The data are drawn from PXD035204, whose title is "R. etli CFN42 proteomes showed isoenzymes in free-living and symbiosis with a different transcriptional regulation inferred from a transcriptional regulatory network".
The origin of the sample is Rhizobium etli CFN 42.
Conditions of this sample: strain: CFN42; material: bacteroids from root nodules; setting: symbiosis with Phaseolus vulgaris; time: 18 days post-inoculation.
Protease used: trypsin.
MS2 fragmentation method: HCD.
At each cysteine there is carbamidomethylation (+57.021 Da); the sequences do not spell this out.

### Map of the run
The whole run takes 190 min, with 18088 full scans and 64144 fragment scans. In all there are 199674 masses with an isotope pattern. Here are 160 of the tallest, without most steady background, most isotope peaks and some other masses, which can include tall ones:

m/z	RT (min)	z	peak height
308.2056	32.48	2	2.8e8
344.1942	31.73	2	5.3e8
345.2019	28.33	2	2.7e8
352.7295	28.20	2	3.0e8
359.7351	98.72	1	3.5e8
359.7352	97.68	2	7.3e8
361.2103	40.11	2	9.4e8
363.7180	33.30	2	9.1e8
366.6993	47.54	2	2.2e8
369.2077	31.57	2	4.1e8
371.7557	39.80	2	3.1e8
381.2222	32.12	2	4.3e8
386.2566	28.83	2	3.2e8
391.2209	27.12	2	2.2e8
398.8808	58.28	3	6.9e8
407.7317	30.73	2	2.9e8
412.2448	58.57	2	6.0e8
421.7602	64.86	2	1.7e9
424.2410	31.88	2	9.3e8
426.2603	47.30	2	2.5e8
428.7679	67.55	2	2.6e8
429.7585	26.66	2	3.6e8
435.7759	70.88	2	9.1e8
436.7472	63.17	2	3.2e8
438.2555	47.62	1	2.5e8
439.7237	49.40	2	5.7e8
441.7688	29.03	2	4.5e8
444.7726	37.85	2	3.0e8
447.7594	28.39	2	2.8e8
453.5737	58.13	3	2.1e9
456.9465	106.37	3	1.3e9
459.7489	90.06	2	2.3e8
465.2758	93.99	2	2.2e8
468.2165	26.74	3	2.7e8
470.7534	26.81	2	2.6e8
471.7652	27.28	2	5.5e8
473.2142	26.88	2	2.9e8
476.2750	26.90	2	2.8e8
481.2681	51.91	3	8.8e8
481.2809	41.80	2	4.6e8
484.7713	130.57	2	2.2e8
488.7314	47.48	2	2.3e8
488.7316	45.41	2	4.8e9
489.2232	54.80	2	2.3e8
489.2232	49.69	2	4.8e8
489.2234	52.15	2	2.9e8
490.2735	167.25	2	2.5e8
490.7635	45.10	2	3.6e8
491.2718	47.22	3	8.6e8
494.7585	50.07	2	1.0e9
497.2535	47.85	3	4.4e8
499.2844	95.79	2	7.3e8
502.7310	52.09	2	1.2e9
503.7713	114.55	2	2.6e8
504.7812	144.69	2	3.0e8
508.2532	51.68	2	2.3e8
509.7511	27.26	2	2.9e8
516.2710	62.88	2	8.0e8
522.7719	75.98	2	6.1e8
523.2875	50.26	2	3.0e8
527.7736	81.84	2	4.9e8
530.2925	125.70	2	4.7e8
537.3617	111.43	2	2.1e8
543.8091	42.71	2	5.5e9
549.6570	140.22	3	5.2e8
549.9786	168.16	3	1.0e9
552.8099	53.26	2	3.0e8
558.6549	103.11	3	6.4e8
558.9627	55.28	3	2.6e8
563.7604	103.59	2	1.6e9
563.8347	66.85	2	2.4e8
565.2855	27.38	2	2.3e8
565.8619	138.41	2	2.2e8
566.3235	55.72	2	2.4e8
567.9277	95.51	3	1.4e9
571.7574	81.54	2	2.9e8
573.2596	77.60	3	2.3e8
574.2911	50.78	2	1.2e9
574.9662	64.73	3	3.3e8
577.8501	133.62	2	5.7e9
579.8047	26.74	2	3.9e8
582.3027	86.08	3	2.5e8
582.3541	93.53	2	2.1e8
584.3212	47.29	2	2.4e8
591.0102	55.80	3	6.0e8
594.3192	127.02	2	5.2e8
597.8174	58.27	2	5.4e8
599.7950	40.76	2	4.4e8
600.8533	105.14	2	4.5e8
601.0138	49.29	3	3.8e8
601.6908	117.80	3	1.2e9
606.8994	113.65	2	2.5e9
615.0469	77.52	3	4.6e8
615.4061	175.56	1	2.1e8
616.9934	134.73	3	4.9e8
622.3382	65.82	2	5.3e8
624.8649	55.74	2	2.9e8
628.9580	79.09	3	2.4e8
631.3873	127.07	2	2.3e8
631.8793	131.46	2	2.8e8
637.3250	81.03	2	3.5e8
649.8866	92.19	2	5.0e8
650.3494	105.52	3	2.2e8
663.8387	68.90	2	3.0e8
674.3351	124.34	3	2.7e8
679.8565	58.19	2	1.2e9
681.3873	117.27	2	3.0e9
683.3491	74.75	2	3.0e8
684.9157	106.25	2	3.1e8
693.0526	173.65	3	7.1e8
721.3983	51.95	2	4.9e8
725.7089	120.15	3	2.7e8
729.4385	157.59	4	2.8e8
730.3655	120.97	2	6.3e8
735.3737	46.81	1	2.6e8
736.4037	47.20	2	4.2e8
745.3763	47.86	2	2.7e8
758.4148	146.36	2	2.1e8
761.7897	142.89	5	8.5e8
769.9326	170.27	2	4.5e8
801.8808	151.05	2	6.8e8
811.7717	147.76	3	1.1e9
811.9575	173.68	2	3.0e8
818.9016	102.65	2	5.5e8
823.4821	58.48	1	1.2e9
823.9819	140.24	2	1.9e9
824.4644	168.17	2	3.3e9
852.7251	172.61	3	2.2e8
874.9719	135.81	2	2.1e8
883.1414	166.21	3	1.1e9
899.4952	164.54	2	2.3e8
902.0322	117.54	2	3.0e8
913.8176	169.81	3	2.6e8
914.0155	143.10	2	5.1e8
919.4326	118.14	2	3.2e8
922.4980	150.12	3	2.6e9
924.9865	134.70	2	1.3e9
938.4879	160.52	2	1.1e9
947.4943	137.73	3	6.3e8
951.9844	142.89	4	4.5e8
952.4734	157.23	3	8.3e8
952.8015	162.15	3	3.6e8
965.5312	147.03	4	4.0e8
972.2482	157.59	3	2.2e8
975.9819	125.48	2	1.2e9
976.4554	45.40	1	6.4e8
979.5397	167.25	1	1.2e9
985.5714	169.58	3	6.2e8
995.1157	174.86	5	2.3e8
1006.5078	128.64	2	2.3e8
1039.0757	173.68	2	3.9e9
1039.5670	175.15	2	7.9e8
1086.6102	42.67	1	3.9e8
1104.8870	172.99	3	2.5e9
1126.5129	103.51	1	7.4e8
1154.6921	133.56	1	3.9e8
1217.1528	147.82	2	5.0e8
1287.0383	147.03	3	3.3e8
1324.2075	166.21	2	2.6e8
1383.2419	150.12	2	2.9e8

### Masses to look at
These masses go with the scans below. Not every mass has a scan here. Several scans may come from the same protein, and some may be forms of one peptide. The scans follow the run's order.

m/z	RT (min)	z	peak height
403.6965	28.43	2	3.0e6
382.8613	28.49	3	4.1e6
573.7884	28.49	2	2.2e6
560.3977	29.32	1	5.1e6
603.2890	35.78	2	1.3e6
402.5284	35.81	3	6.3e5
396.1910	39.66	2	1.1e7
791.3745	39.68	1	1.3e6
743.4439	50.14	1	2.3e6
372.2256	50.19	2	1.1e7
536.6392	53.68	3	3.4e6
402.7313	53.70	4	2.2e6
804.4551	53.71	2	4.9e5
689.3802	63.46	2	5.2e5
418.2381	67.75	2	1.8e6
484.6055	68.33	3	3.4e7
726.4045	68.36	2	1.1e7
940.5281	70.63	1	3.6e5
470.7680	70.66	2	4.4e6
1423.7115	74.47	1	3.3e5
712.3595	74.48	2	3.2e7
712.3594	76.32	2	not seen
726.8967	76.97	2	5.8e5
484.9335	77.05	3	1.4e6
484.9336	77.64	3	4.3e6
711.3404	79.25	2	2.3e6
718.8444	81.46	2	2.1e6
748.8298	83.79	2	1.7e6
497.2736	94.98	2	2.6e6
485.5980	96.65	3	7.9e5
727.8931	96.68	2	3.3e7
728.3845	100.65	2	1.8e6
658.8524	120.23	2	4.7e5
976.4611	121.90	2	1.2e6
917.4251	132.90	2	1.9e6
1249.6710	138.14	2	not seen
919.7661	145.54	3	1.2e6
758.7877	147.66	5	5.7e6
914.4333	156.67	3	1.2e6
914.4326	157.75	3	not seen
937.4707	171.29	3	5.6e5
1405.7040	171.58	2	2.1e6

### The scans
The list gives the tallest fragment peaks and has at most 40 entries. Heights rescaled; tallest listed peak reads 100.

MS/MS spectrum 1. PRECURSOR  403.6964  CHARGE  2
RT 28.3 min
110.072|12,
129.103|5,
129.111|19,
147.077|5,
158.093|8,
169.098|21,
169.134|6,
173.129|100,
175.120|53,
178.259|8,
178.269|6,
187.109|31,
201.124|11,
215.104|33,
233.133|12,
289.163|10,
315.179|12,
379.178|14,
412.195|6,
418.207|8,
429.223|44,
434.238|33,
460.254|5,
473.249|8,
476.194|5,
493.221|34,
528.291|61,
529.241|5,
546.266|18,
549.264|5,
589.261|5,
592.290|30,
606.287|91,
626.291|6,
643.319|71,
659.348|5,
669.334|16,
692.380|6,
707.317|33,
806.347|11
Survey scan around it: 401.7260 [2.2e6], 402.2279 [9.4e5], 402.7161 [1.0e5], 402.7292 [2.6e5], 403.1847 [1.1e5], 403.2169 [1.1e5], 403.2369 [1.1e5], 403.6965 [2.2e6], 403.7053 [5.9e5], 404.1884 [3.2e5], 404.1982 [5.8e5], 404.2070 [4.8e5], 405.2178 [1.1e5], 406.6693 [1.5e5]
ID: VDVNGM(+15.99)R, very high
Source protein: Hypothetical conserved protein (RHE_CH03012, Q2K5V7)
Identified fragments:
158.093 y1-NH3
175.120 y1
187.109 a2
215.104 b2
315.179 y3-CH4SO
379.178 y3
429.223 y4-CH4SO
476.194 y4-NH3
493.221 y4
528.291 y5-CH4SO
592.290 y5
643.319 y6-CH4SO
707.317 y6

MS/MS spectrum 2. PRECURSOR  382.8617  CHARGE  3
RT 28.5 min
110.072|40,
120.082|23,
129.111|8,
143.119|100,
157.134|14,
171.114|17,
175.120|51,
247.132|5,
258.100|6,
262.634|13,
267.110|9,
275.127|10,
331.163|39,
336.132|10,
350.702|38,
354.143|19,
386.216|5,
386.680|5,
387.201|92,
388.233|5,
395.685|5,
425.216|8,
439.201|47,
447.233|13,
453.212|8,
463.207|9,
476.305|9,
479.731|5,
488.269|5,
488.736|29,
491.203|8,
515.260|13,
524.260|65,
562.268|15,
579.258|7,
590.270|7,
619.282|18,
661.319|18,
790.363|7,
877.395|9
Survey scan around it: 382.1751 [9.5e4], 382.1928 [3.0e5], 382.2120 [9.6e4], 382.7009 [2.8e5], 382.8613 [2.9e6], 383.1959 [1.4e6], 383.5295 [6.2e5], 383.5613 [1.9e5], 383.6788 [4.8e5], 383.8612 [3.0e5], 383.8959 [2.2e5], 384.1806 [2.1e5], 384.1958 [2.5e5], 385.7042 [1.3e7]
ID: GLVSEHHPDR, very high
Source protein: Molecular chaperone protein, DnaJ family (djlA, Q2K6A7)
Identified fragments:
110.072 immonium H
143.119 a2
171.114 b2
175.120 y1
247.132 internal HH-CO
262.634 y4^2
267.110 internal EH
275.127 internal HH
331.163 y5^2
336.132 internal SEH-H2O
354.143 internal SEH
386.680 y6-H2O^2
387.201 y3
395.685 y6^2
439.201 y7^2
453.212 internal VSEH
479.731 y8-H2O^2
488.736 y8^2
491.203 internal SEHH
524.260 y4
661.319 y5
790.363 y6
877.395 y7

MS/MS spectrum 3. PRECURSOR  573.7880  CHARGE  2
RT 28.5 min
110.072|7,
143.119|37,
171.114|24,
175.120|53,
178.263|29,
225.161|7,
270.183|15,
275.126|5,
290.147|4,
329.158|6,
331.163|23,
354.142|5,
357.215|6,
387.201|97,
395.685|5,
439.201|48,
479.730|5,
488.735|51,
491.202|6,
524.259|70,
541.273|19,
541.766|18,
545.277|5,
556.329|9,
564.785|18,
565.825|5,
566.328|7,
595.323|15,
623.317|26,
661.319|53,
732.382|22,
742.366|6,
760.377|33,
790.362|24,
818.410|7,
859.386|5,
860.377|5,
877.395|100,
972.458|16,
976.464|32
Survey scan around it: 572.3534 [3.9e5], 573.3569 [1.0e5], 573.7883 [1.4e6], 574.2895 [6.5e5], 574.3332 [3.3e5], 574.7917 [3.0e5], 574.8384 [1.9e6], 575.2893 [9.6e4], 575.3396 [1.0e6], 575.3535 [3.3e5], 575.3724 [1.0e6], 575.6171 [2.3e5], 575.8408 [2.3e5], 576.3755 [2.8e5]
The same neutral mass as scan 2, at another charge and at about the same time. Shared peaks include that scan's y4, y5, y5^2, y6, y6^2, y7, y7^2 and y8^2.
ID: GLVSEHHPDR, very high
Source protein: Molecular chaperone protein, DnaJ family (djlA, Q2K6A7)
Identified fragments:
110.072 immonium H
143.119 a2
171.114 b2
175.120 y1
270.183 b3
275.126 internal HH
290.147 y2
331.163 y5^2
354.142 internal SEH
357.215 b4
387.201 y3
395.685 y6^2
439.201 y7^2
479.730 y8-H2O^2
488.735 y8^2
491.202 internal SEHH
524.259 y4
545.277 y9^2
564.785 p-H2O^2
595.323 a6
623.317 b6
661.319 y5
732.382 a7
742.366 b7-H2O
760.377 b7
790.362 y6
859.386 y7-H2O
877.395 y7
972.458 b9
976.464 y8

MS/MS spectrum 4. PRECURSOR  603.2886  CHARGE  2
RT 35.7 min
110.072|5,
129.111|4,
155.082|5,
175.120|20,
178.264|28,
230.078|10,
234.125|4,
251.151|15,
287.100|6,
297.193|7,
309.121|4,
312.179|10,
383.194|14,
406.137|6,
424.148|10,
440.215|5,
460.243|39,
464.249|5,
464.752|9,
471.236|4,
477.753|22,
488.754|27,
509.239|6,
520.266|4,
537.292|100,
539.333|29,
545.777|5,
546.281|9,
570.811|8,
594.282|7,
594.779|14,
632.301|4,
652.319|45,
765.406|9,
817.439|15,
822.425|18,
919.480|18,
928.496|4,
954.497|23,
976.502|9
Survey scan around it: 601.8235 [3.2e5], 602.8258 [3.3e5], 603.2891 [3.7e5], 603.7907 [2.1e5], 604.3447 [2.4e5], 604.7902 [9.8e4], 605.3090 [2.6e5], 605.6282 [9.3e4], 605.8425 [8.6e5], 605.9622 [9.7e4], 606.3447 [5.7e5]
ID: DNGPGIDPQHR, very high
Source protein: histidine kinase (RHE_CH00624, Q2KCJ6)
Identified fragments:
110.072 immonium H
155.082 internal GP
175.120 y1
230.078 b2
287.100 b3
312.179 y2
383.194 internal PGID
424.148 b5-NH3
460.243 y8^2
488.754 y9^2
520.266 y4-NH3
537.292 y4
545.777 y10^2
594.282 p-H2O^2
594.779 p-NH3^2
652.319 y5
765.406 y6
822.425 y7
919.480 y8
976.502 y9

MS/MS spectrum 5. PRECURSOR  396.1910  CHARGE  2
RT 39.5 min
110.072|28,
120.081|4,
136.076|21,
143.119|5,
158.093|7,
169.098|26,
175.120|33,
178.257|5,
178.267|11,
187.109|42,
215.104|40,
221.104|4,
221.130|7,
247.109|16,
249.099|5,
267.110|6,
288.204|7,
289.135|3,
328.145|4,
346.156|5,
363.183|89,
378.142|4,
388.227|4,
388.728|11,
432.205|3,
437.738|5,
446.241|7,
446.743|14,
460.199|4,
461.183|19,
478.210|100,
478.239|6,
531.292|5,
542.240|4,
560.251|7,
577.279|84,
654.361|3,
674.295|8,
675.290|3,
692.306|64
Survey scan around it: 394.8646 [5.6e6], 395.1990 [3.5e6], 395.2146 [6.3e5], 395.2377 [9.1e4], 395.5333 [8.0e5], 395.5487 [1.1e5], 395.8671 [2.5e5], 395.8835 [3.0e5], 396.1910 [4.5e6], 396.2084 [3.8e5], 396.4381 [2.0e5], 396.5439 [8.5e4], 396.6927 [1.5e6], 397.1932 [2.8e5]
Against scan 1, the neutral mass is about 15.01 Da lighter. Shared peaks include scan 1's b2 and y1. Shifted by that mass: that scan's y4 to 478.210, y5 to 577.279, y6 to 692.306.
ID: VDVN(+0.98)GMR, very high
Source protein: Hypothetical conserved protein (RHE_CH03012, Q2K5V7)
Identified fragments:
158.093 y1-NH3
175.120 y1
187.109 a2
215.104 b2
289.135 y2-NH3
346.156 y3-NH3
363.183 y3
460.199 y4-H2O
461.183 y4-NH3
478.210 y4
560.251 y5-NH3
577.279 y5
674.295 y6-H2O
692.306 y6

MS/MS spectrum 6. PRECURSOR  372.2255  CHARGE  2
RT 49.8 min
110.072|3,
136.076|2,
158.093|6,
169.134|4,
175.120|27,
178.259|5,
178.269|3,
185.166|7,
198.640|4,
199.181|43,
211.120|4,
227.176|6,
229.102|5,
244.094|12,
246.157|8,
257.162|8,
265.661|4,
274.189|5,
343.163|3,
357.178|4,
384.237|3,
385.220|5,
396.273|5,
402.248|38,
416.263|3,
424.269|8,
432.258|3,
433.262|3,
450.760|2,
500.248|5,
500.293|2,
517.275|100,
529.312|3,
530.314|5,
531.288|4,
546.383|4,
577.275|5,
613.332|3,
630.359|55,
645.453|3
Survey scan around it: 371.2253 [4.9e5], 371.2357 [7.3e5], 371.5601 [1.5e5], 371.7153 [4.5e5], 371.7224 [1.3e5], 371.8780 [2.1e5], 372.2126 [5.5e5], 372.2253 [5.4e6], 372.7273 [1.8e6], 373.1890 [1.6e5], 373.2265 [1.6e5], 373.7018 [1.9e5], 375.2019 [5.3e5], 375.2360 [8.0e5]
ID: LVEAGVR, high
Identified fragments:
158.093 y1-NH3
175.120 y1
185.166 a2
257.162 y2-NH3
274.189 y2
357.178 internal VEAG
384.237 y4-H2O
385.220 y4-NH3
402.248 y4
531.288 y5
613.332 y6-NH3
630.359 y6

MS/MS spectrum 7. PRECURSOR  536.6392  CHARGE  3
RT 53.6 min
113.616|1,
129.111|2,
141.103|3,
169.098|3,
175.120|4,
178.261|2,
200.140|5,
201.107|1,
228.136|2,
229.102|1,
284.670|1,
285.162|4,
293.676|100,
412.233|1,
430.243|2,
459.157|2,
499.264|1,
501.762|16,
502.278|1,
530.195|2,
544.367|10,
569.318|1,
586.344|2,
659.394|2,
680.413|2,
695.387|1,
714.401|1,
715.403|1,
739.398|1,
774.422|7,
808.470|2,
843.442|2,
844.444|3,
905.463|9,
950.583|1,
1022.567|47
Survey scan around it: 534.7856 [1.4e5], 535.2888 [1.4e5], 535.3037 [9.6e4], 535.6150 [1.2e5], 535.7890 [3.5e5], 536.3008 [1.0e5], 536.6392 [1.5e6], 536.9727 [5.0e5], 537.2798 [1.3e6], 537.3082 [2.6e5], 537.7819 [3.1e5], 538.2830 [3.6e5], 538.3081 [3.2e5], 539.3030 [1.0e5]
ID: INDRPVLVDPGTRR, high
Source protein: Hypothetical conserved protein (RHE_CH03012, Q2K5V7)
Identified fragments:
175.120 y1
200.140 a2
228.136 b2
284.670 y5-H2O^2
285.162 y5-NH3^2
293.676 y5^2
412.233 internal PGTR
499.264 b4
569.318 y5-NH3
586.344 y5
695.387 b6
739.398 y13-NH3^2
808.470 b7
1022.567 b9

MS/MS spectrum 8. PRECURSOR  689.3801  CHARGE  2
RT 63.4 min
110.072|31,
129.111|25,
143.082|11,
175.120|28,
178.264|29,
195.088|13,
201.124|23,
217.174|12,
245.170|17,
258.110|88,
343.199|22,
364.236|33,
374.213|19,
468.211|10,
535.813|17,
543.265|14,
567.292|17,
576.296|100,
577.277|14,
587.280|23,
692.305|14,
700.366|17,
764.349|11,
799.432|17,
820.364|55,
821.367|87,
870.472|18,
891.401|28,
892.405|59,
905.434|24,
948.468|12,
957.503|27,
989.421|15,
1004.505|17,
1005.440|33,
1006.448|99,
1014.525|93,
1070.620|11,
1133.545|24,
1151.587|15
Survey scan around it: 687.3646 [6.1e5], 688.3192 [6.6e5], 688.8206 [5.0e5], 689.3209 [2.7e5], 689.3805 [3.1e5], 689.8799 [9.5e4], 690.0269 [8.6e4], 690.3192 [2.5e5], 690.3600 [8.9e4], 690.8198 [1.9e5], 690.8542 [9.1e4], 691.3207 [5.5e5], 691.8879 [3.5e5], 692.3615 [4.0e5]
ID: ILHGSAVLPAEDR, very high
Source protein: histidine kinase (RHE_CH00624, Q2KCJ6)
Identified fragments:
110.072 immonium H
175.120 y1
364.236 b3
567.292 y11-H2O^2
576.296 y11^2
587.280 y5
700.366 y6
799.432 y7
870.472 y8
957.503 y9
1014.525 y10
1151.587 y11
Likely co-fragmented peptide: AADINAGADEMAAR, 2+, precursor 688.32. Ions: b2 143.082, b3 258.110, y5 577.277, y6 692.305, y8 820.364, y9 891.401, y10 1005.440

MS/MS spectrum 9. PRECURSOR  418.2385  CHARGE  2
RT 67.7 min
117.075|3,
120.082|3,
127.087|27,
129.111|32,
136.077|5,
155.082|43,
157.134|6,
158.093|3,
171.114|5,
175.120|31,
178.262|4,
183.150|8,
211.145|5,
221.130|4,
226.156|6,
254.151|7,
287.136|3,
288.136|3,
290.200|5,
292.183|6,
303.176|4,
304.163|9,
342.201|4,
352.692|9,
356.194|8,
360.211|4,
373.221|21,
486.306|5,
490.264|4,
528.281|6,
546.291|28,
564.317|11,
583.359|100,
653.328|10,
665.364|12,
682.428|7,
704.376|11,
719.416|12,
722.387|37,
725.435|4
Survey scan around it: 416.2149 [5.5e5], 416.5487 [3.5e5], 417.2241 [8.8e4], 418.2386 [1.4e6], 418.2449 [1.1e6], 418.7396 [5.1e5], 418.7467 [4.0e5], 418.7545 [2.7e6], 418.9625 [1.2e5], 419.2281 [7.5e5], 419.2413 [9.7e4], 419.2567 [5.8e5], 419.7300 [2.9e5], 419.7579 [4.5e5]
ID: IGTFIER, very high
Source protein: Hypothetical conserved protein (RHE_CH03157, Q2K5G3)
Identified fragments:
120.082 immonium F
158.093 y1-NH3
171.114 b2
175.120 y1
254.151 b3-H2O
287.136 y2-NH3
304.163 y2
352.692 y6-H2O^2
564.317 y4
665.364 y5
704.376 y6-H2O
722.387 y6

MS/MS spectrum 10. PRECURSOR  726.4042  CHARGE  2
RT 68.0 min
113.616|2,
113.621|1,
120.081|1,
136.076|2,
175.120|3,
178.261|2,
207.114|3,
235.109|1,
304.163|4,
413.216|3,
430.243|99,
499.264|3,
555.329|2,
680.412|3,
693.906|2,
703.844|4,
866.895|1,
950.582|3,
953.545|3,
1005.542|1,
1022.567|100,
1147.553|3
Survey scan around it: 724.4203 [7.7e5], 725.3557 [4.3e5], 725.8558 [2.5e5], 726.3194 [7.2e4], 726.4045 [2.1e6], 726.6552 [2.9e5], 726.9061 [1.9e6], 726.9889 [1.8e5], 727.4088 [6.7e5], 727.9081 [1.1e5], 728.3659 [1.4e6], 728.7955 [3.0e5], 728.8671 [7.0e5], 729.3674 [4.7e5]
Relative to scan 7, this peptide measures about 156.10 Da lighter. Recurring here: scan 7's b4, b9 and y1. Shifted by that mass: that scan's y5 to 430.243 (y4 here).
ID: INDRPVLVDPGTR, high
Source protein: Hypothetical conserved protein (RHE_CH03012, Q2K5V7)
Identified fragments:
175.120 y1
413.216 y4-NH3
430.243 y4
499.264 b4
555.329 y10^2
953.545 y9
1005.542 b9-NH3
1022.567 b9

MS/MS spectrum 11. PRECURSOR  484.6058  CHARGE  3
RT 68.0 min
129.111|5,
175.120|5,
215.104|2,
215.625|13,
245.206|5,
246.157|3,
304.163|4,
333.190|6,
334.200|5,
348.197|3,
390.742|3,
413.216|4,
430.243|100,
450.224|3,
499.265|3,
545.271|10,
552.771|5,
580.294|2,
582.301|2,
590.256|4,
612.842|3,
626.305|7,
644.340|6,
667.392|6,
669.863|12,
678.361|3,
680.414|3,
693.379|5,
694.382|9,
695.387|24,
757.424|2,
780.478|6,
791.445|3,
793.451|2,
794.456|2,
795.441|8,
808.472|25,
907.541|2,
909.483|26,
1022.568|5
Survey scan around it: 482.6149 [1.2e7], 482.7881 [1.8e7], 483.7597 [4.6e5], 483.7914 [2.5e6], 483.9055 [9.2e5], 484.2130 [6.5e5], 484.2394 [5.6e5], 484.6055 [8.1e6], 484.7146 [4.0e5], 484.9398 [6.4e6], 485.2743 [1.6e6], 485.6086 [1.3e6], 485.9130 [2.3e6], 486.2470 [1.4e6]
The same neutral mass as scan 10, in a different charge state and at about the same time. The peaks in common include scan 10's b4, b9, y1 and y4.
ID: INDRPVLVDPGTR, very high
Source protein: Hypothetical conserved protein (RHE_CH03012, Q2K5V7)
Identified fragments:
175.120 y1
215.104 internal VD
215.625 y4^2
333.190 y3
348.197 b6^2
413.216 y4-NH3
430.243 y4
499.265 b4
545.271 y5
612.842 y11^2
644.340 y6
667.392 a6
669.863 y12^2
678.361 b6-NH3
695.387 b6
757.424 y7
780.478 a7
791.445 b7-NH3
808.472 b7
907.541 b8
1022.568 b9

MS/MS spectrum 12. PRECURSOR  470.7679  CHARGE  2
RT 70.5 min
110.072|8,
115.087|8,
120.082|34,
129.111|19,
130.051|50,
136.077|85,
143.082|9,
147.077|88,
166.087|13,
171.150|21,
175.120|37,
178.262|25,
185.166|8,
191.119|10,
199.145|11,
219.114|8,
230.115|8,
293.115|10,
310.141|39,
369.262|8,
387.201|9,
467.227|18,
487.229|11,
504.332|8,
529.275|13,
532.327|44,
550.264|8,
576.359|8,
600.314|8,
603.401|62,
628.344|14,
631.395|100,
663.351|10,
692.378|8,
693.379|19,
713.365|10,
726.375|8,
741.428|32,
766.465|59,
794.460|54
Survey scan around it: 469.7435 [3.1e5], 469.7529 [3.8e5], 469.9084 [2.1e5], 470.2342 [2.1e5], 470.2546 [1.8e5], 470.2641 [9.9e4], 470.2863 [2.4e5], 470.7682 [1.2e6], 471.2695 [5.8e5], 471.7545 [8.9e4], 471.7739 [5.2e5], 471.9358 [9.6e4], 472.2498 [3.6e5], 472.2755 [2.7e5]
ID: RIVYVYQ, high
Source protein: Hypothetical conserved protein (RHE_CH03012, Q2K5V7)
Identified fragments:
130.051 y1-NH3
136.077 immonium Y
147.077 y1
293.115 y2-NH3
310.141 y2
369.262 b3
504.332 a4
532.327 b4
603.401 a5
631.395 b5
766.465 a6
794.460 b6

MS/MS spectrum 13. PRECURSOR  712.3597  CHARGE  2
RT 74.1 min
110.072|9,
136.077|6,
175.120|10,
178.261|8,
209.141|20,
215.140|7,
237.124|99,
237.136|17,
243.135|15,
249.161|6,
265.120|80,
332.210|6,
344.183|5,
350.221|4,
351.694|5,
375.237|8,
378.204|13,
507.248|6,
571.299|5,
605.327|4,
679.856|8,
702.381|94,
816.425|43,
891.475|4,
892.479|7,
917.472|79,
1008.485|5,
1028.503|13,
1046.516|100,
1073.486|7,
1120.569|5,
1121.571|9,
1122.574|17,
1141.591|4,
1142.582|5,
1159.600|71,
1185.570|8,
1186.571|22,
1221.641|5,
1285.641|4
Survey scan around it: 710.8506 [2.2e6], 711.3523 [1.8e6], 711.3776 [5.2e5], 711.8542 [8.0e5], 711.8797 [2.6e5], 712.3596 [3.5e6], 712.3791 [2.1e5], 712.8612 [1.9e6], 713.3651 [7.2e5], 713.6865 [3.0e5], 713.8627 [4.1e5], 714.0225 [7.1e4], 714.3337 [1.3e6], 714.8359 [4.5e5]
ID: TYIETNPTETVR, very high
Source protein: Hypothetical conserved protein (RHE_CH03012, Q2K5V7)
Identified fragments:
136.077 immonium Y
175.120 y1
215.140 internal IE-CO
237.124 a2
243.135 internal IE
265.120 b2
344.183 internal IET
351.694 y6^2
375.237 y3
378.204 b3
507.248 b4
571.299 y10-H2O^2
605.327 y5
702.381 y6
816.425 y7
917.472 y8
1028.503 y9-H2O
1046.516 y9
1141.591 y10-H2O
1142.582 y10-NH3
1159.600 y10

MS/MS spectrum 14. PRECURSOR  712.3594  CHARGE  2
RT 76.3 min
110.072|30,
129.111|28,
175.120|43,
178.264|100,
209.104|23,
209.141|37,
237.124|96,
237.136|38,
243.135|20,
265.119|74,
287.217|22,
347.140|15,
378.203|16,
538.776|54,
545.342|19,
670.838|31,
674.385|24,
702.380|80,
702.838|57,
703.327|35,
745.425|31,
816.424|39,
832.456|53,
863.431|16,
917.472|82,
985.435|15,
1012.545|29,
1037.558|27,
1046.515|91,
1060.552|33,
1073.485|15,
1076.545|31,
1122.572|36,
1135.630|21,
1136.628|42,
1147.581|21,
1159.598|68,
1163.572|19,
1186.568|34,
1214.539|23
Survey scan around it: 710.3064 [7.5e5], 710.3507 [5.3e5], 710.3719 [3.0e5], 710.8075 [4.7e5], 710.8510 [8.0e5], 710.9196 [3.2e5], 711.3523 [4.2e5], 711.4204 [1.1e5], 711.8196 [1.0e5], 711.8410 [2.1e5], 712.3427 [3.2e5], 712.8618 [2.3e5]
The same precursor as scan 13, but 2 min later. The peaks in common include scan 13's b2, b3, y1, y6, y7, y8, y9 and y10.
ID: TYIETNPTETVR, very high
Source protein: Hypothetical conserved protein (RHE_CH03012, Q2K5V7)
Identified fragments:
175.120 y1
237.124 a2
265.119 b2
378.203 b3
702.380 y6
816.424 y7
917.472 y8
1046.515 y9
1159.598 y10

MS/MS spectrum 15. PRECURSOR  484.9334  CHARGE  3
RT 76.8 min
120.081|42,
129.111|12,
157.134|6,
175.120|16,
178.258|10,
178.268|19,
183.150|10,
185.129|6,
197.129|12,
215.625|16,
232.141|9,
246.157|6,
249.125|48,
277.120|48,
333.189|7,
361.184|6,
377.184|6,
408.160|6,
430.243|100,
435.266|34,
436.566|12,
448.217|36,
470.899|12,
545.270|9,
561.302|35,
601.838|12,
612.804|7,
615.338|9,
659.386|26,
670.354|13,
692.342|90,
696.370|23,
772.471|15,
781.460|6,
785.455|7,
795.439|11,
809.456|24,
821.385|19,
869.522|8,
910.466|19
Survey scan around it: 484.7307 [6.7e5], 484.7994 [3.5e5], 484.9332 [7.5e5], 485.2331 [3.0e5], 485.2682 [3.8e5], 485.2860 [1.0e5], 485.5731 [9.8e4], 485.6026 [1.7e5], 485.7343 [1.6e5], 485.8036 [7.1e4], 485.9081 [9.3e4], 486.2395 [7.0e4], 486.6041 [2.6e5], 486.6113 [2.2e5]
Compared with scan 11, the neutral mass is about 0.98 Da heavier. The peaks in common include scan 11's y1, y3, y4, y4^2 and y5. Shifted by that mass, divided by the ion's charge: that scan's b6 to 696.370, b7 to 809.456, y12^2 to 670.354.
ID: IN(+0.98)DRPVLVDPGTR, high
Source protein: Hypothetical conserved protein (RHE_CH03012, Q2K5V7)
Identified fragments:
175.120 y1
215.625 y4^2
333.189 y3
430.243 y4
545.270 y5
670.354 y12^2
696.370 b6
781.460 a7
809.456 b7

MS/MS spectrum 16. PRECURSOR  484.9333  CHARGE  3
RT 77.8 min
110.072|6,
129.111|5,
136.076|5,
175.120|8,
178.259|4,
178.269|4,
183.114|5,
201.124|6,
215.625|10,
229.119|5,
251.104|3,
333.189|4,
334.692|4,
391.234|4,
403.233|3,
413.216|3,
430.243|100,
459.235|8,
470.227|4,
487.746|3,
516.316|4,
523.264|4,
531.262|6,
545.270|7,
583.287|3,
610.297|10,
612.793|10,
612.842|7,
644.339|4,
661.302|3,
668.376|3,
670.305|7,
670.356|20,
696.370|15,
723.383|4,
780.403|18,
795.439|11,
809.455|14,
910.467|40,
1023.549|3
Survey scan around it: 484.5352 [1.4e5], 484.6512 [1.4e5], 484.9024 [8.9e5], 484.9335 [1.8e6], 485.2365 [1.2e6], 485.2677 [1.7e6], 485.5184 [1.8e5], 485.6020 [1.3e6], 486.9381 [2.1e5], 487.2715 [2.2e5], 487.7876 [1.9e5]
The same precursor as scan 15. The peaks in common include that scan's b6, b7, y1, y3, y4, y4^2, y5 and y12^2.
ID: IN(+0.98)DRPVLVDPGTR, very high
Source protein: Hypothetical conserved protein (RHE_CH03012, Q2K5V7)
Identified fragments:
175.120 y1
201.124 a2
215.625 y4^2
229.119 b2
333.189 y3
413.216 y4-NH3
430.243 y4
545.270 y5
612.842 y11^2
644.339 y6
668.376 a6
670.356 y12^2
696.370 b6
809.455 b7
1023.549 b9

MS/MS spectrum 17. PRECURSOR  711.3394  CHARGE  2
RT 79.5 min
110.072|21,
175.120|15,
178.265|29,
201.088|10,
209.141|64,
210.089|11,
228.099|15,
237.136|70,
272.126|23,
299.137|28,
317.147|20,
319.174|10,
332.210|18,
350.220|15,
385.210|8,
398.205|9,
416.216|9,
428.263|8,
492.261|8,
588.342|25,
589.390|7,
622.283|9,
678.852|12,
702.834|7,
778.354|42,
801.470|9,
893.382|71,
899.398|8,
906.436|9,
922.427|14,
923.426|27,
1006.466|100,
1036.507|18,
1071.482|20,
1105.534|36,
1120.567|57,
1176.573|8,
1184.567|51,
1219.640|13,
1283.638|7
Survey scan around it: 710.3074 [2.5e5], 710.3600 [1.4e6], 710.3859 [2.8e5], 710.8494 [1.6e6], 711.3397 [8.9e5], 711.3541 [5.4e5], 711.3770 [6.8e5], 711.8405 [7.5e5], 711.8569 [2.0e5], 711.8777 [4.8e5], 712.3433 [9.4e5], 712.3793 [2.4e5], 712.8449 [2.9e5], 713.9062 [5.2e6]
ID: GSTAVLDGCIEGSR, very high
Source protein: Hypothetical conserved protein (RHE_CH03012, Q2K5V7)
Identified fragments:
175.120 y1
228.099 b3-H2O
299.137 b4-H2O
317.147 b4
319.174 y3
385.210 internal VLDG
398.205 b5-H2O
416.216 b5
702.834 p-NH3^2
778.354 y7
893.382 y8
1006.466 y9
1105.534 y10
1176.573 y11
Likely co-fragmented peptide: HVITAYEDLGM(+15.99)R, 2+, precursor 710.85. Ions: b2 237.136, b3 350.220, y4 492.261, y7 899.398, y9 1071.482, y10 1184.567, y11 1283.638

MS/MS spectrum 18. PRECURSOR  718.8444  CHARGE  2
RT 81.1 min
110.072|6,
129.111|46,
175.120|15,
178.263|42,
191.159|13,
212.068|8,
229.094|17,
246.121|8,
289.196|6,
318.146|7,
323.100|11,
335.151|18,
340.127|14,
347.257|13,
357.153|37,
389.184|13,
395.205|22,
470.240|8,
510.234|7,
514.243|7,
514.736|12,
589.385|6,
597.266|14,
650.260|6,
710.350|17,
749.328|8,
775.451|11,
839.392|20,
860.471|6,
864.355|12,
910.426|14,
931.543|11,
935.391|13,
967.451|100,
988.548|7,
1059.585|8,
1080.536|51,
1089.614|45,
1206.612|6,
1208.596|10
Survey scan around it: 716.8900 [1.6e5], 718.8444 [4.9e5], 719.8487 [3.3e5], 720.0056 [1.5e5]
ID: NNQLGAEISDGYR, very high
Source protein: Hypothetical conserved protein (RHE_CH03157, Q2K5G3)
Identified fragments:
175.120 y1
212.068 b2-NH3
229.094 b2
340.127 b3-NH3
357.153 b3
395.205 y3
470.240 b4
510.234 y4
597.266 y5
710.350 y6
839.392 y7
910.426 y8
967.451 y9
1080.536 y10
1208.596 y11

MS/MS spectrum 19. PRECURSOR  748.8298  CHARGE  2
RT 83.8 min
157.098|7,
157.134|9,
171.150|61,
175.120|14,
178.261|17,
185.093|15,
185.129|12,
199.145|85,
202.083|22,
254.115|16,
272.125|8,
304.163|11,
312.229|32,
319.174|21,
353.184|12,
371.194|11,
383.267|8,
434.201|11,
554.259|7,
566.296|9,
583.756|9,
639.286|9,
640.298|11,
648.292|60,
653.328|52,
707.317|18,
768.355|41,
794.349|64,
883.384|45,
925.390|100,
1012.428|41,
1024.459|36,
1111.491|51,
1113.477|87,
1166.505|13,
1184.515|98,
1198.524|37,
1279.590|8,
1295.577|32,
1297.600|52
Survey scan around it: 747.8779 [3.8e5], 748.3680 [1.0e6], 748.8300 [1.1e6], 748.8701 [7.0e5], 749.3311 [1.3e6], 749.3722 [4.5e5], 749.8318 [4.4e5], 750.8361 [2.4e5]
ID: SNPSSVMSCIDSGR, very high
Source protein: Hypothetical conserved protein (RHE_CH03157, Q2K5G3)
Identified fragments:
175.120 y1
202.083 b2
254.115 internal PSS-H2O
272.125 internal PSS
319.174 y3
371.194 internal PSSV
434.201 y4
554.259 b6-H2O
639.286 y12-H2O^2
648.292 y12^2
707.317 y6
794.349 y7
925.390 y8
1024.459 y9
1111.491 y10
1198.524 y11
1295.577 y12
Likely co-fragmented peptide: VVIATEDNSYVER, 2+, precursor 747.88. Ions: b2 199.145, y2 304.163, b3 312.229, b4 383.267, y4 566.296, y5 653.328

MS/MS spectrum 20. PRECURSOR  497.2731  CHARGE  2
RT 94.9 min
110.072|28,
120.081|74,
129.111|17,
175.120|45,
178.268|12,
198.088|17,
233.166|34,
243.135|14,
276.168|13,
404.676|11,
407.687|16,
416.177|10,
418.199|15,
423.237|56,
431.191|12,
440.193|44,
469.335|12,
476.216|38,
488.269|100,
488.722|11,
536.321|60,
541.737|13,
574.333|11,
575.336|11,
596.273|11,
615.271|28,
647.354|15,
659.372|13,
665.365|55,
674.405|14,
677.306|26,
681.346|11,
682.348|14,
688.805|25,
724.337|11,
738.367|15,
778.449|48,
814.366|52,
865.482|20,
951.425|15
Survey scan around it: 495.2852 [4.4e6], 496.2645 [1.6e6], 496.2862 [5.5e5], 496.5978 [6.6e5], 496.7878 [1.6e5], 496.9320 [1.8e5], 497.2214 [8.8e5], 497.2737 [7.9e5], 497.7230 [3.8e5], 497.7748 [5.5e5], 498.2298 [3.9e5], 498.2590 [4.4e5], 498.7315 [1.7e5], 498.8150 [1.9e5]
ID: QSLEIFTR, very high
Source protein: histidine kinase (RHE_CH00624, Q2KCJ6)
Identified fragments:
120.081 immonium F
175.120 y1
198.088 b2-H2O
243.135 internal LE
276.168 y2
423.237 y3
488.269 p-H2O^2
536.321 y4
647.354 y5-H2O
665.365 y5
778.449 y6
865.482 y7

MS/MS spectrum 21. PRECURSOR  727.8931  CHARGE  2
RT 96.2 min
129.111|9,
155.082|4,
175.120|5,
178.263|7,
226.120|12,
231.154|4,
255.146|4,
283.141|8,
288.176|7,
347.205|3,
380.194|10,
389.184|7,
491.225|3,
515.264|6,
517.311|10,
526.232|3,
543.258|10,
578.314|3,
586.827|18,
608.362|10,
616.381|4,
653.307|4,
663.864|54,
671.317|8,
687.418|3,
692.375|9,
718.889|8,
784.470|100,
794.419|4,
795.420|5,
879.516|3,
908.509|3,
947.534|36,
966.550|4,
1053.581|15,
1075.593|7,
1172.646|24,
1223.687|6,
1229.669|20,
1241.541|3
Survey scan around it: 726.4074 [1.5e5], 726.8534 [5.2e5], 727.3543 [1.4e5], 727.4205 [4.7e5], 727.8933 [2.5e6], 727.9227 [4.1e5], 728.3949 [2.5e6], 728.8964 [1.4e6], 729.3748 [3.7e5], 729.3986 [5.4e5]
ID: AGPGPQYPAVGLATR, very high
Source protein: Hypothetical conserved protein (RHE_CH03012, Q2K5V7)
Identified fragments:
155.082 internal GP
175.120 y1
226.120 b3
255.146 a4
283.141 b4
347.205 y3
380.194 b5
389.184 internal PQY
491.225 b6-NH3
517.311 y5
543.258 internal PGPQY
578.314 y11-NH3^2
586.827 y11^2
616.381 y6
653.307 b7-H2O
663.864 y13^2
671.317 b7
687.418 y7
692.375 y14^2
718.889 p-H2O^2
784.470 y8
947.534 y9
1075.593 y10
1172.646 y11
1229.669 y12

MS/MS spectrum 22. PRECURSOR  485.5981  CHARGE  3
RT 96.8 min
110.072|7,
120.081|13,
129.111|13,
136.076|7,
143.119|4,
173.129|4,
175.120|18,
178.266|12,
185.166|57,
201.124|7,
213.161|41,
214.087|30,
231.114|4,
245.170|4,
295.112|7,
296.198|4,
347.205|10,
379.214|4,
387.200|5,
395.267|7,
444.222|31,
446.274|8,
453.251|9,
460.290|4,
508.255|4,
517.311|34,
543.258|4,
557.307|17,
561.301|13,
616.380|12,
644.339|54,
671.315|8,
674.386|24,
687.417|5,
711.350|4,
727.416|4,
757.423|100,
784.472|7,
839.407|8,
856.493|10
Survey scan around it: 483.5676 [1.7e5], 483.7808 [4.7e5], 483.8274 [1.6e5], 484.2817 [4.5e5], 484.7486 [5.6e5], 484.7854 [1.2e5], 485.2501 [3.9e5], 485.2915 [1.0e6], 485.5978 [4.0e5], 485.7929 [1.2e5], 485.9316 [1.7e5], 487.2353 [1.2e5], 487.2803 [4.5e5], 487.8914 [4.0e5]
Same neutral mass as scan 21, at another charge. Recurring here: that scan's b7, y1, y3, y5, y6, y7 and y8.
ID: AGPGPQYPAVGLATR, very high
Source protein: Hypothetical conserved protein (RHE_CH03012, Q2K5V7)
Identified fragments:
136.076 immonium Y
175.120 y1
347.205 y3
460.290 y4
508.255 b6
517.311 y5
616.380 y6
671.315 b7
687.417 y7
784.472 y8
839.407 b9
Likely co-fragmented peptide: IVISLGPDR, 2+, precursor 485.29. Ions: b2 213.161, y3 387.200, y4 444.222, y5 557.307, y6 644.339, y7 757.423, y8 856.493

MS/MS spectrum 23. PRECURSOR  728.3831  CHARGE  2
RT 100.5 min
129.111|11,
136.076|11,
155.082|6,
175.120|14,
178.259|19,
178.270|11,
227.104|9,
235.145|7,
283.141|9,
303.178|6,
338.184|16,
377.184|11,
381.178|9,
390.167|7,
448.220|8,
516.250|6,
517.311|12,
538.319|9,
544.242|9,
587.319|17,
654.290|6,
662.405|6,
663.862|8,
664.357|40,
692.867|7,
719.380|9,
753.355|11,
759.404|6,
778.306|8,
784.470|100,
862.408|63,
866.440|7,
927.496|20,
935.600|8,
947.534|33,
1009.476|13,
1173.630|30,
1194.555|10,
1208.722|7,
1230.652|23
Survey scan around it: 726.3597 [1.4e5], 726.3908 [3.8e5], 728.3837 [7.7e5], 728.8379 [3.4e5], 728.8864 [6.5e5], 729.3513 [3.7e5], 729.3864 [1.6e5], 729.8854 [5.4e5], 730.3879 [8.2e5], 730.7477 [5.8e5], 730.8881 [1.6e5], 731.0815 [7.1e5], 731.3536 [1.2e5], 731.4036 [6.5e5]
Relative to scan 22, this peptide measures about 0.98 Da heavier. The peaks in common include that scan's y1, y5 and y8.
ID: AGPGPQ(+0.98)YPAVGLATR, high
Source protein: Hypothetical conserved protein (RHE_CH03012, Q2K5V7)
Identified fragments:
136.076 immonium Y
155.082 internal GP
175.120 y1
227.104 internal PQ(+0.98)
283.141 b4
381.178 internal PGPQ(+0.98)
390.167 internal PQ(+0.98)Y
517.311 y5
544.242 internal PGPQ(+0.98)Y
587.319 y11^2
654.290 b7-H2O
664.357 y13^2
692.867 y14^2
719.380 p-H2O^2
784.470 y8
947.534 y9
1173.630 y11
1230.652 y12

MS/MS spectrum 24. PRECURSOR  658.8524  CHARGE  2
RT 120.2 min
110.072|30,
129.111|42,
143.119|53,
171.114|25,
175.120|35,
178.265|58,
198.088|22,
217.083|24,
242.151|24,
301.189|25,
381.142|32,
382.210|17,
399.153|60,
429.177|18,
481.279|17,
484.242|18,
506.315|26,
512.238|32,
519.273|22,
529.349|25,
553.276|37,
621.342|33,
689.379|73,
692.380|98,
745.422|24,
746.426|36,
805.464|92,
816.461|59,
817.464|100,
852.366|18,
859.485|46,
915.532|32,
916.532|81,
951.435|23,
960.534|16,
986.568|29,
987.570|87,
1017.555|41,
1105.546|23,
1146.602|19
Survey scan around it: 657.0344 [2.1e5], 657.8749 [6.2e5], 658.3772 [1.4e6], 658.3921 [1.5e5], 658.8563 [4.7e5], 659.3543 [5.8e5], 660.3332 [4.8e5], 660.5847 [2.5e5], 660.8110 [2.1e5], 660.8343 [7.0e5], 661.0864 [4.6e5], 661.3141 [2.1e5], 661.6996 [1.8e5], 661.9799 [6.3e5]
ID: GIEGTGLGLAICR, very high
Source protein: histidine kinase (RHE_CH00624, Q2KCJ6)
Identified fragments:
143.119 a2
171.114 b2
175.120 y1
242.151 internal GLA
519.273 y4
621.342 y12-H2O^2
689.379 y6
859.485 y8
960.534 y9
1017.555 y10
1146.602 y11

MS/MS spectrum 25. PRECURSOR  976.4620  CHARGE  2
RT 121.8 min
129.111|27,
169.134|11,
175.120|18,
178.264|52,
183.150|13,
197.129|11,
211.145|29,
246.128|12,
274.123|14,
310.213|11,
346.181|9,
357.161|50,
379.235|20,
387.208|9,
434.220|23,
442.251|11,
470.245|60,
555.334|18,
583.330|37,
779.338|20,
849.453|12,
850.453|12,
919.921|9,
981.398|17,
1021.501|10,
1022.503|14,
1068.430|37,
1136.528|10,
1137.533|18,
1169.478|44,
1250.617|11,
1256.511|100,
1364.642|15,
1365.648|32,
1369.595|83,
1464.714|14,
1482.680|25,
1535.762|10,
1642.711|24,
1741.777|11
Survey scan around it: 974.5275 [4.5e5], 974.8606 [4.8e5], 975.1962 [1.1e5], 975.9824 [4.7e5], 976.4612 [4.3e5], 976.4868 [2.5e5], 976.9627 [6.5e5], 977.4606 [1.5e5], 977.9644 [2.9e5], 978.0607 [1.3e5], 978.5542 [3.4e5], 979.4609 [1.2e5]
ID: IPVCILSTSSDETDMQR, very high
Source protein: histidine kinase (RHE_CH00624, Q2KCJ6)
Identified fragments:
169.134 internal PV-CO
175.120 y1
183.150 a2
197.129 internal PV
211.145 b2
246.128 internal CI-CO
274.123 internal CI
310.213 b3
357.161 internal PVC
387.208 internal CIL
434.220 y3
442.251 a4
470.245 b4
555.334 a5
583.330 b5
779.338 y6
919.921 y16^2
981.398 y8
1068.430 y9
1169.478 y10
1256.511 y11
1369.595 y12
1482.680 y13
1642.711 y14
1741.777 y15

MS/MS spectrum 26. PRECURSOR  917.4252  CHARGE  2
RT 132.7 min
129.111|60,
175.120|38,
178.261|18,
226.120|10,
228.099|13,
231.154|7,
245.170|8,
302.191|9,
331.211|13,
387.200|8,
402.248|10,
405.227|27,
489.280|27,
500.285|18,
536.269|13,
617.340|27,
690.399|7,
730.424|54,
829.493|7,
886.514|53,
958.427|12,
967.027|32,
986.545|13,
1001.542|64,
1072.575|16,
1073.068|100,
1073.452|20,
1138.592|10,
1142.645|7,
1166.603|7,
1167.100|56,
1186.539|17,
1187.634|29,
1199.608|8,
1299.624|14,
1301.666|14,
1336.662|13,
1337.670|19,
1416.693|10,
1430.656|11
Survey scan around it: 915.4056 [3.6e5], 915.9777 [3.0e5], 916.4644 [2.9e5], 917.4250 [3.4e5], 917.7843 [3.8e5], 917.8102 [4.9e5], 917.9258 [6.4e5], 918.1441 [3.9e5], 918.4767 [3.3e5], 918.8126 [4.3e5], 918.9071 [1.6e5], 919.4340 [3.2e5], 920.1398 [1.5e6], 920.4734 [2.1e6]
ID: SSAGDDNWDGVLQSAGVR, very high
Source protein: Hypothetical conserved protein (RHE_CH03157, Q2K5G3)
Identified fragments:
175.120 y1
228.099 b3-H2O
331.211 y3
402.248 y4
489.280 y5
617.340 y6
730.424 y7
829.493 y8
886.514 y9
1001.542 y10
1301.666 y12
1416.693 y13

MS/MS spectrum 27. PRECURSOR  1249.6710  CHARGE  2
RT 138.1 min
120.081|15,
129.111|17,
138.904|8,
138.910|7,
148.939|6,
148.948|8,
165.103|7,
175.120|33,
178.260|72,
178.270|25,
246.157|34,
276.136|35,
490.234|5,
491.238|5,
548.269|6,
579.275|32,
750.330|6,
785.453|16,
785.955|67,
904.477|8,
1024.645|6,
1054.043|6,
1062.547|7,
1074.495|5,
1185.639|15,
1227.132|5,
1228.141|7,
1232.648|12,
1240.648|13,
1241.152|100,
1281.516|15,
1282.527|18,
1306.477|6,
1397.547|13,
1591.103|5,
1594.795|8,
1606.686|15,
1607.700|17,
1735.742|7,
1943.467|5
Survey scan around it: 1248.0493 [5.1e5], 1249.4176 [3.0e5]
ID: unidentified

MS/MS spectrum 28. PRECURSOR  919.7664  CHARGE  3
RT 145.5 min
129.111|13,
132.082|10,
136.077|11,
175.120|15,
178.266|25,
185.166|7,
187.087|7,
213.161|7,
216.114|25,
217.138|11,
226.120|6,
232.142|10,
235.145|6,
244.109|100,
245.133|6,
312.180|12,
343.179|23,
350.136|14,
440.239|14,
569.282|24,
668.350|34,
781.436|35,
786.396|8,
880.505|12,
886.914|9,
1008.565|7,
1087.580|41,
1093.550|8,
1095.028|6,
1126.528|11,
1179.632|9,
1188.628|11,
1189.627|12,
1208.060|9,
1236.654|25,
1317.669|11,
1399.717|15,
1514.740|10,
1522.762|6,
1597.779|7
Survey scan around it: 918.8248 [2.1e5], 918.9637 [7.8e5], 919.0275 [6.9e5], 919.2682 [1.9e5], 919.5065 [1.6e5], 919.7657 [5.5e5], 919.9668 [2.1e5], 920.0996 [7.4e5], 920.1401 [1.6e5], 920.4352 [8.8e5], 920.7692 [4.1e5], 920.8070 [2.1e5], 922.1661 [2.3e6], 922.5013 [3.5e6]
ID: GWVYADYLQM(+15.99)DYGGNQVIVEQHR, very high
Source protein: Hypothetical conserved protein (RHE_CH03012, Q2K5V7)
Identified fragments:
136.077 immonium Y
175.120 y1
185.166 internal VI-CO
213.161 internal VI
216.114 a2
244.109 b2
312.180 y2
343.179 b3
350.136 internal YAD
440.239 y3
569.282 y4
668.350 y5
781.436 y6
880.505 y7
886.914 y15-NH3^2
1008.565 y8
1126.528 y19^2
1179.632 y10
1208.060 y20^2
1236.654 y11
1399.717 y12
1514.740 y13
1597.779 y14-CH4SO

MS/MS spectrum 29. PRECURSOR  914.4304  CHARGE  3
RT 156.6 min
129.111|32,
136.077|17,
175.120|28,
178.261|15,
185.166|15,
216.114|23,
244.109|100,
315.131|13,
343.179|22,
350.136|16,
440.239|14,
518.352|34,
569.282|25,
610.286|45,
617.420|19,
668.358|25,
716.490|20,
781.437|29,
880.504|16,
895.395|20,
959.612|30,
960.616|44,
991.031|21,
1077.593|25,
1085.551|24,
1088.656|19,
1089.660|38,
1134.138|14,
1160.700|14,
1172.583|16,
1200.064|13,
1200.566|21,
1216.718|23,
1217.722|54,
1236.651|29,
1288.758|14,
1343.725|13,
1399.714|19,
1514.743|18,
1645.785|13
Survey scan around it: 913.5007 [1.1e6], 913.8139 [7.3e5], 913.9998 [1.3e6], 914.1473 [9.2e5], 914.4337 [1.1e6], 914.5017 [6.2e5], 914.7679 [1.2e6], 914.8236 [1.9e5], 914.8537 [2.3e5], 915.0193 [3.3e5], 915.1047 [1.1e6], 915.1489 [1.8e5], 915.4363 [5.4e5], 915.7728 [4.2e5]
Against scan 28, this peptide measures about 16.01 Da lighter. Shared peaks include scan 28's y1, y3, y4, y6, y7, y11, y12 and y13. Moved by the same mass, divided by the ion's charge: scan 28's y20^2 to 1200.064.
ID: GWVYADYLQMDYGGNQVIVEQHR, very high
Source protein: Hypothetical conserved protein (RHE_CH03012, Q2K5V7)
Identified fragments:
136.077 immonium Y
175.120 y1
216.114 a2
244.109 b2
343.179 b3
350.136 internal YAD
440.239 y3
569.282 y4
781.437 y6
880.504 y7
1200.064 y20^2
1200.566 y20^2+i
1236.651 y11
1399.714 y12
1514.743 y13
1645.785 y14

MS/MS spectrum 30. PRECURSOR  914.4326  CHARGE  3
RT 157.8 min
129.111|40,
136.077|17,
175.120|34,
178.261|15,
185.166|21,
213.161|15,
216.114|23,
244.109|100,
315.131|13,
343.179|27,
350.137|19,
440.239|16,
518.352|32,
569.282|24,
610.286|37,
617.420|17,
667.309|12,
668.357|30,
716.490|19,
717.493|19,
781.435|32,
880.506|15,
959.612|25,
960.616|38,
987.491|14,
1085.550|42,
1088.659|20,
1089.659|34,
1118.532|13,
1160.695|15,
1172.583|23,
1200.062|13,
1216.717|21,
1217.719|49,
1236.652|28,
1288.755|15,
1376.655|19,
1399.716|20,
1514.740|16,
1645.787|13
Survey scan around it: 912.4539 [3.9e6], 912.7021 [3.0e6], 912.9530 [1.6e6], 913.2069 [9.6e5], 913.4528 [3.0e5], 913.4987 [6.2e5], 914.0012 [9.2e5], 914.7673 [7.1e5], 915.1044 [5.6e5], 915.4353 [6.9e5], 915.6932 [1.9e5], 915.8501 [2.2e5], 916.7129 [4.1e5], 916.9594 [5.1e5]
Same precursor as scan 29. Shared peaks include scan 29's y4, y6, y7, y11, y12, y13, y14 and y20^2.
ID: GWVYADYLQMDYGGNQVIVEQHR, very high
Source protein: Hypothetical conserved protein (RHE_CH03012, Q2K5V7)
Identified fragments:
136.077 immonium Y
175.120 y1
185.166 internal VI-CO
213.161 internal VI
216.114 a2
244.109 b2
343.179 b3
350.137 internal YAD
440.239 y3
569.282 y4
668.357 y5
781.435 y6
880.506 y7
1118.532 y19^2
1200.062 y20^2
1236.652 y11
1399.716 y12
1514.740 y13
1645.787 y14

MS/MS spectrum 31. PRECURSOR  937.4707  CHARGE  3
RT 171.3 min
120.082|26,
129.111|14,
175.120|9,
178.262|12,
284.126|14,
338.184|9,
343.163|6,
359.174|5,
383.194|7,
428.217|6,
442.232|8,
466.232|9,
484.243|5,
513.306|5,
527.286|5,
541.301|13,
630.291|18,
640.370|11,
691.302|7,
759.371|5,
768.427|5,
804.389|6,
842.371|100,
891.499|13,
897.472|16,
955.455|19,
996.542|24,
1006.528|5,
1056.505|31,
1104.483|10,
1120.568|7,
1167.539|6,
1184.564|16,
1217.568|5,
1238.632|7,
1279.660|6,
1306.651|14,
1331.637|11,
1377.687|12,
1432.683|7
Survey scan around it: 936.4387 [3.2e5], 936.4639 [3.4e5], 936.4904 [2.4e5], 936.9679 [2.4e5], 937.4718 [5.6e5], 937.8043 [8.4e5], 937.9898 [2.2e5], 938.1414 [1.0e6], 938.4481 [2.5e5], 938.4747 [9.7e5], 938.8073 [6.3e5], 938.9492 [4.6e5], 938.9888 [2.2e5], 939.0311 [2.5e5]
ID: LGGDVVVGAEVPADVTFQTIPDYEYR, very high
Source protein: Hypothetical conserved protein (RHE_CH03012, Q2K5V7)
Identified fragments:
120.082 immonium F
175.120 y1
284.126 internal PAD
338.184 y2
343.163 b4
383.194 internal VPAD
442.232 b5
484.243 internal PADVT
513.306 a6
541.301 b6
630.291 y4
640.370 b7
768.427 b9
842.371 y6
897.472 b10
955.455 y7
996.542 b11
1056.505 y8
1167.539 y9-NH3
1184.564 y9
1279.660 b14
1331.637 y10
1432.683 y11

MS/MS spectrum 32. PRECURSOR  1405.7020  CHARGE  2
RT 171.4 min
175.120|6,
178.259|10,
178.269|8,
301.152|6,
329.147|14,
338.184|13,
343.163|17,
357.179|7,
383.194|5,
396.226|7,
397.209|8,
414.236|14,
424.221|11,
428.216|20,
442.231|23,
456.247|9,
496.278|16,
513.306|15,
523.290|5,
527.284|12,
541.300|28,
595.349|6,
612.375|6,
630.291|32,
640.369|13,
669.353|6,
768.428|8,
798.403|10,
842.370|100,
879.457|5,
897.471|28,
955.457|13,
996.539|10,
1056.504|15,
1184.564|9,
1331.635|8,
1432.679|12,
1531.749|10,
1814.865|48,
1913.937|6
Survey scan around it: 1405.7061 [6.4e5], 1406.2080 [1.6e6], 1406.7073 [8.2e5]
The same neutral mass as scan 31, in a different charge state and at about the same time. The peaks in common include that scan's y2, y4, y6, y7, y8, y9, y10 and y11.
ID: LGGDVVVGAEVPADVTFQTIPDYEYR, very high
Source protein: Hypothetical conserved protein (RHE_CH03012, Q2K5V7)
Identified fragments:
175.120 y1
329.147 internal GGDV
338.184 y2
343.163 b4
357.179 internal VGAE
383.194 internal VPAD
397.209 internal AEVP
414.236 a5
424.221 b5-H2O
442.231 b5
513.306 a6
523.290 b6-H2O
541.300 b6
612.375 a7
630.291 y4
640.369 b7
768.428 b9
842.370 y6
879.457 b10-H2O
897.471 b10
955.457 y7
996.539 b11
1056.504 y8
1184.564 y9
1331.635 y10
1432.679 y11
1531.749 y12
1814.865 y15
1913.937 y16

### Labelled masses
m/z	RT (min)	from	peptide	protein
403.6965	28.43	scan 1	VDVNGM(+15.99)R	Hypothetical conserved protein (Q2K5V7)
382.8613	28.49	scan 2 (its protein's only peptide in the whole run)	GLVSEHHPDR	djlA (rests on one peptide)
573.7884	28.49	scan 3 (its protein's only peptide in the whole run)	GLVSEHHPDR	djlA (rests on one peptide)
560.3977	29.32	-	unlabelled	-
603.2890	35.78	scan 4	DNGPGIDPQHR	histidine kinase (Q2KCJ6)
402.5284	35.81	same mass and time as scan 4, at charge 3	DNGPGIDPQHR	histidine kinase (Q2KCJ6)
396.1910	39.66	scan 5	VDVN(+0.98)GMR	Hypothetical conserved protein (Q2K5V7)
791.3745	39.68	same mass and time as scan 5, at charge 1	VDVN(+0.98)GMR	Hypothetical conserved protein (Q2K5V7)
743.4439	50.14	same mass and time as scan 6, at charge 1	LVEAGVR	-
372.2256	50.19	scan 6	LVEAGVR	-
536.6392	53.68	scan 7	INDRPVLVDPGTRR	Hypothetical conserved protein (Q2K5V7)
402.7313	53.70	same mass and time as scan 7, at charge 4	INDRPVLVDPGTRR	Hypothetical conserved protein (Q2K5V7)
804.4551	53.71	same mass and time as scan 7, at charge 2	INDRPVLVDPGTRR	Hypothetical conserved protein (Q2K5V7)
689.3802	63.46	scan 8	ILHGSAVLPAEDR	histidine kinase (Q2KCJ6)
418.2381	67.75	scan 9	IGTFIER	Hypothetical conserved protein (Q2K5G3)
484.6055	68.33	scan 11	INDRPVLVDPGTR	Hypothetical conserved protein (Q2K5V7)
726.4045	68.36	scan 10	INDRPVLVDPGTR	Hypothetical conserved protein (Q2K5V7)
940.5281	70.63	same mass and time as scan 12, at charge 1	RIVYVYQ	Hypothetical conserved protein (Q2K5V7)
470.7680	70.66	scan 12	RIVYVYQ	Hypothetical conserved protein (Q2K5V7)
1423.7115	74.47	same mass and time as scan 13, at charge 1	TYIETNPTETVR	Hypothetical conserved protein (Q2K5V7)
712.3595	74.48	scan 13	TYIETNPTETVR	Hypothetical conserved protein (Q2K5V7)
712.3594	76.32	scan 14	TYIETNPTETVR	Hypothetical conserved protein (Q2K5V7)
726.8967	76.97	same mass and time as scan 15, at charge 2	IN(+0.98)DRPVLVDPGTR	Hypothetical conserved protein (Q2K5V7)
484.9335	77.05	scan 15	IN(+0.98)DRPVLVDPGTR	Hypothetical conserved protein (Q2K5V7)
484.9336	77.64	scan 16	IN(+0.98)DRPVLVDPGTR	Hypothetical conserved protein (Q2K5V7)
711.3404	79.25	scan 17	GSTAVLDGCIEGSR	Hypothetical conserved protein (Q2K5V7)
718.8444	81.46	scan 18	NNQLGAEISDGYR	Hypothetical conserved protein (Q2K5G3)
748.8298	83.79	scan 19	SNPSSVMSCIDSGR	Hypothetical conserved protein (Q2K5G3)
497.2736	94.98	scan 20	QSLEIFTR	histidine kinase (Q2KCJ6)
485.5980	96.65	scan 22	AGPGPQYPAVGLATR	Hypothetical conserved protein (Q2K5V7)
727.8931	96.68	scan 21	AGPGPQYPAVGLATR	Hypothetical conserved protein (Q2K5V7)
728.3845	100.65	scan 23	AGPGPQ(+0.98)YPAVGLATR	Hypothetical conserved protein (Q2K5V7)
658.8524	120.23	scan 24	GIEGTGLGLAICR	histidine kinase (Q2KCJ6)
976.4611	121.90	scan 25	IPVCILSTSSDETDMQR	histidine kinase (Q2KCJ6)
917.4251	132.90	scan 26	SSAGDDNWDGVLQSAGVR	Hypothetical conserved protein (Q2K5G3)
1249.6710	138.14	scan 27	unlabelled	-
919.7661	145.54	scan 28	GWVYADYLQM(+15.99)DYGGNQVIVEQHR	Hypothetical conserved protein (Q2K5V7)
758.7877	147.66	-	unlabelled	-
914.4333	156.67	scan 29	GWVYADYLQMDYGGNQVIVEQHR	Hypothetical conserved protein (Q2K5V7)
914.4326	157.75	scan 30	GWVYADYLQMDYGGNQVIVEQHR	Hypothetical conserved protein (Q2K5V7)
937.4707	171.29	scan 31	LGGDVVVGAEVPADVTFQTIPDYEYR	Hypothetical conserved protein (Q2K5V7)
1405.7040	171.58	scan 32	LGGDVVVGAEVPADVTFQTIPDYEYR	Hypothetical conserved protein (Q2K5V7)

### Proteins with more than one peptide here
- Scans 1, 5, 7, 10, 11, 12, 13, 14, 15, 16, 17, 21, 22, 23, 28, 29, 30, 31 and 32: 9 peptides of Hypothetical conserved protein (RHE_CH03012, Q2K5V7). These scans cover residues 37-65, 69-98, 145-182 and 186-205 of its 205 residues.
- Scans 4, 8, 20, 24 and 25: 5 peptides of histidine kinase (RHE_CH00624, Q2KCJ6). These scans cover residues 138-145, 164-176, 291-301, 315-327 and 470-486 of its 531 residues.
- Scans 9, 18, 19 and 26: 4 peptides of Hypothetical conserved protein (RHE_CH03157, Q2K5G3). These scans cover residues 26-43, 67-80, 151-157 and 287-299 of its 302 residues.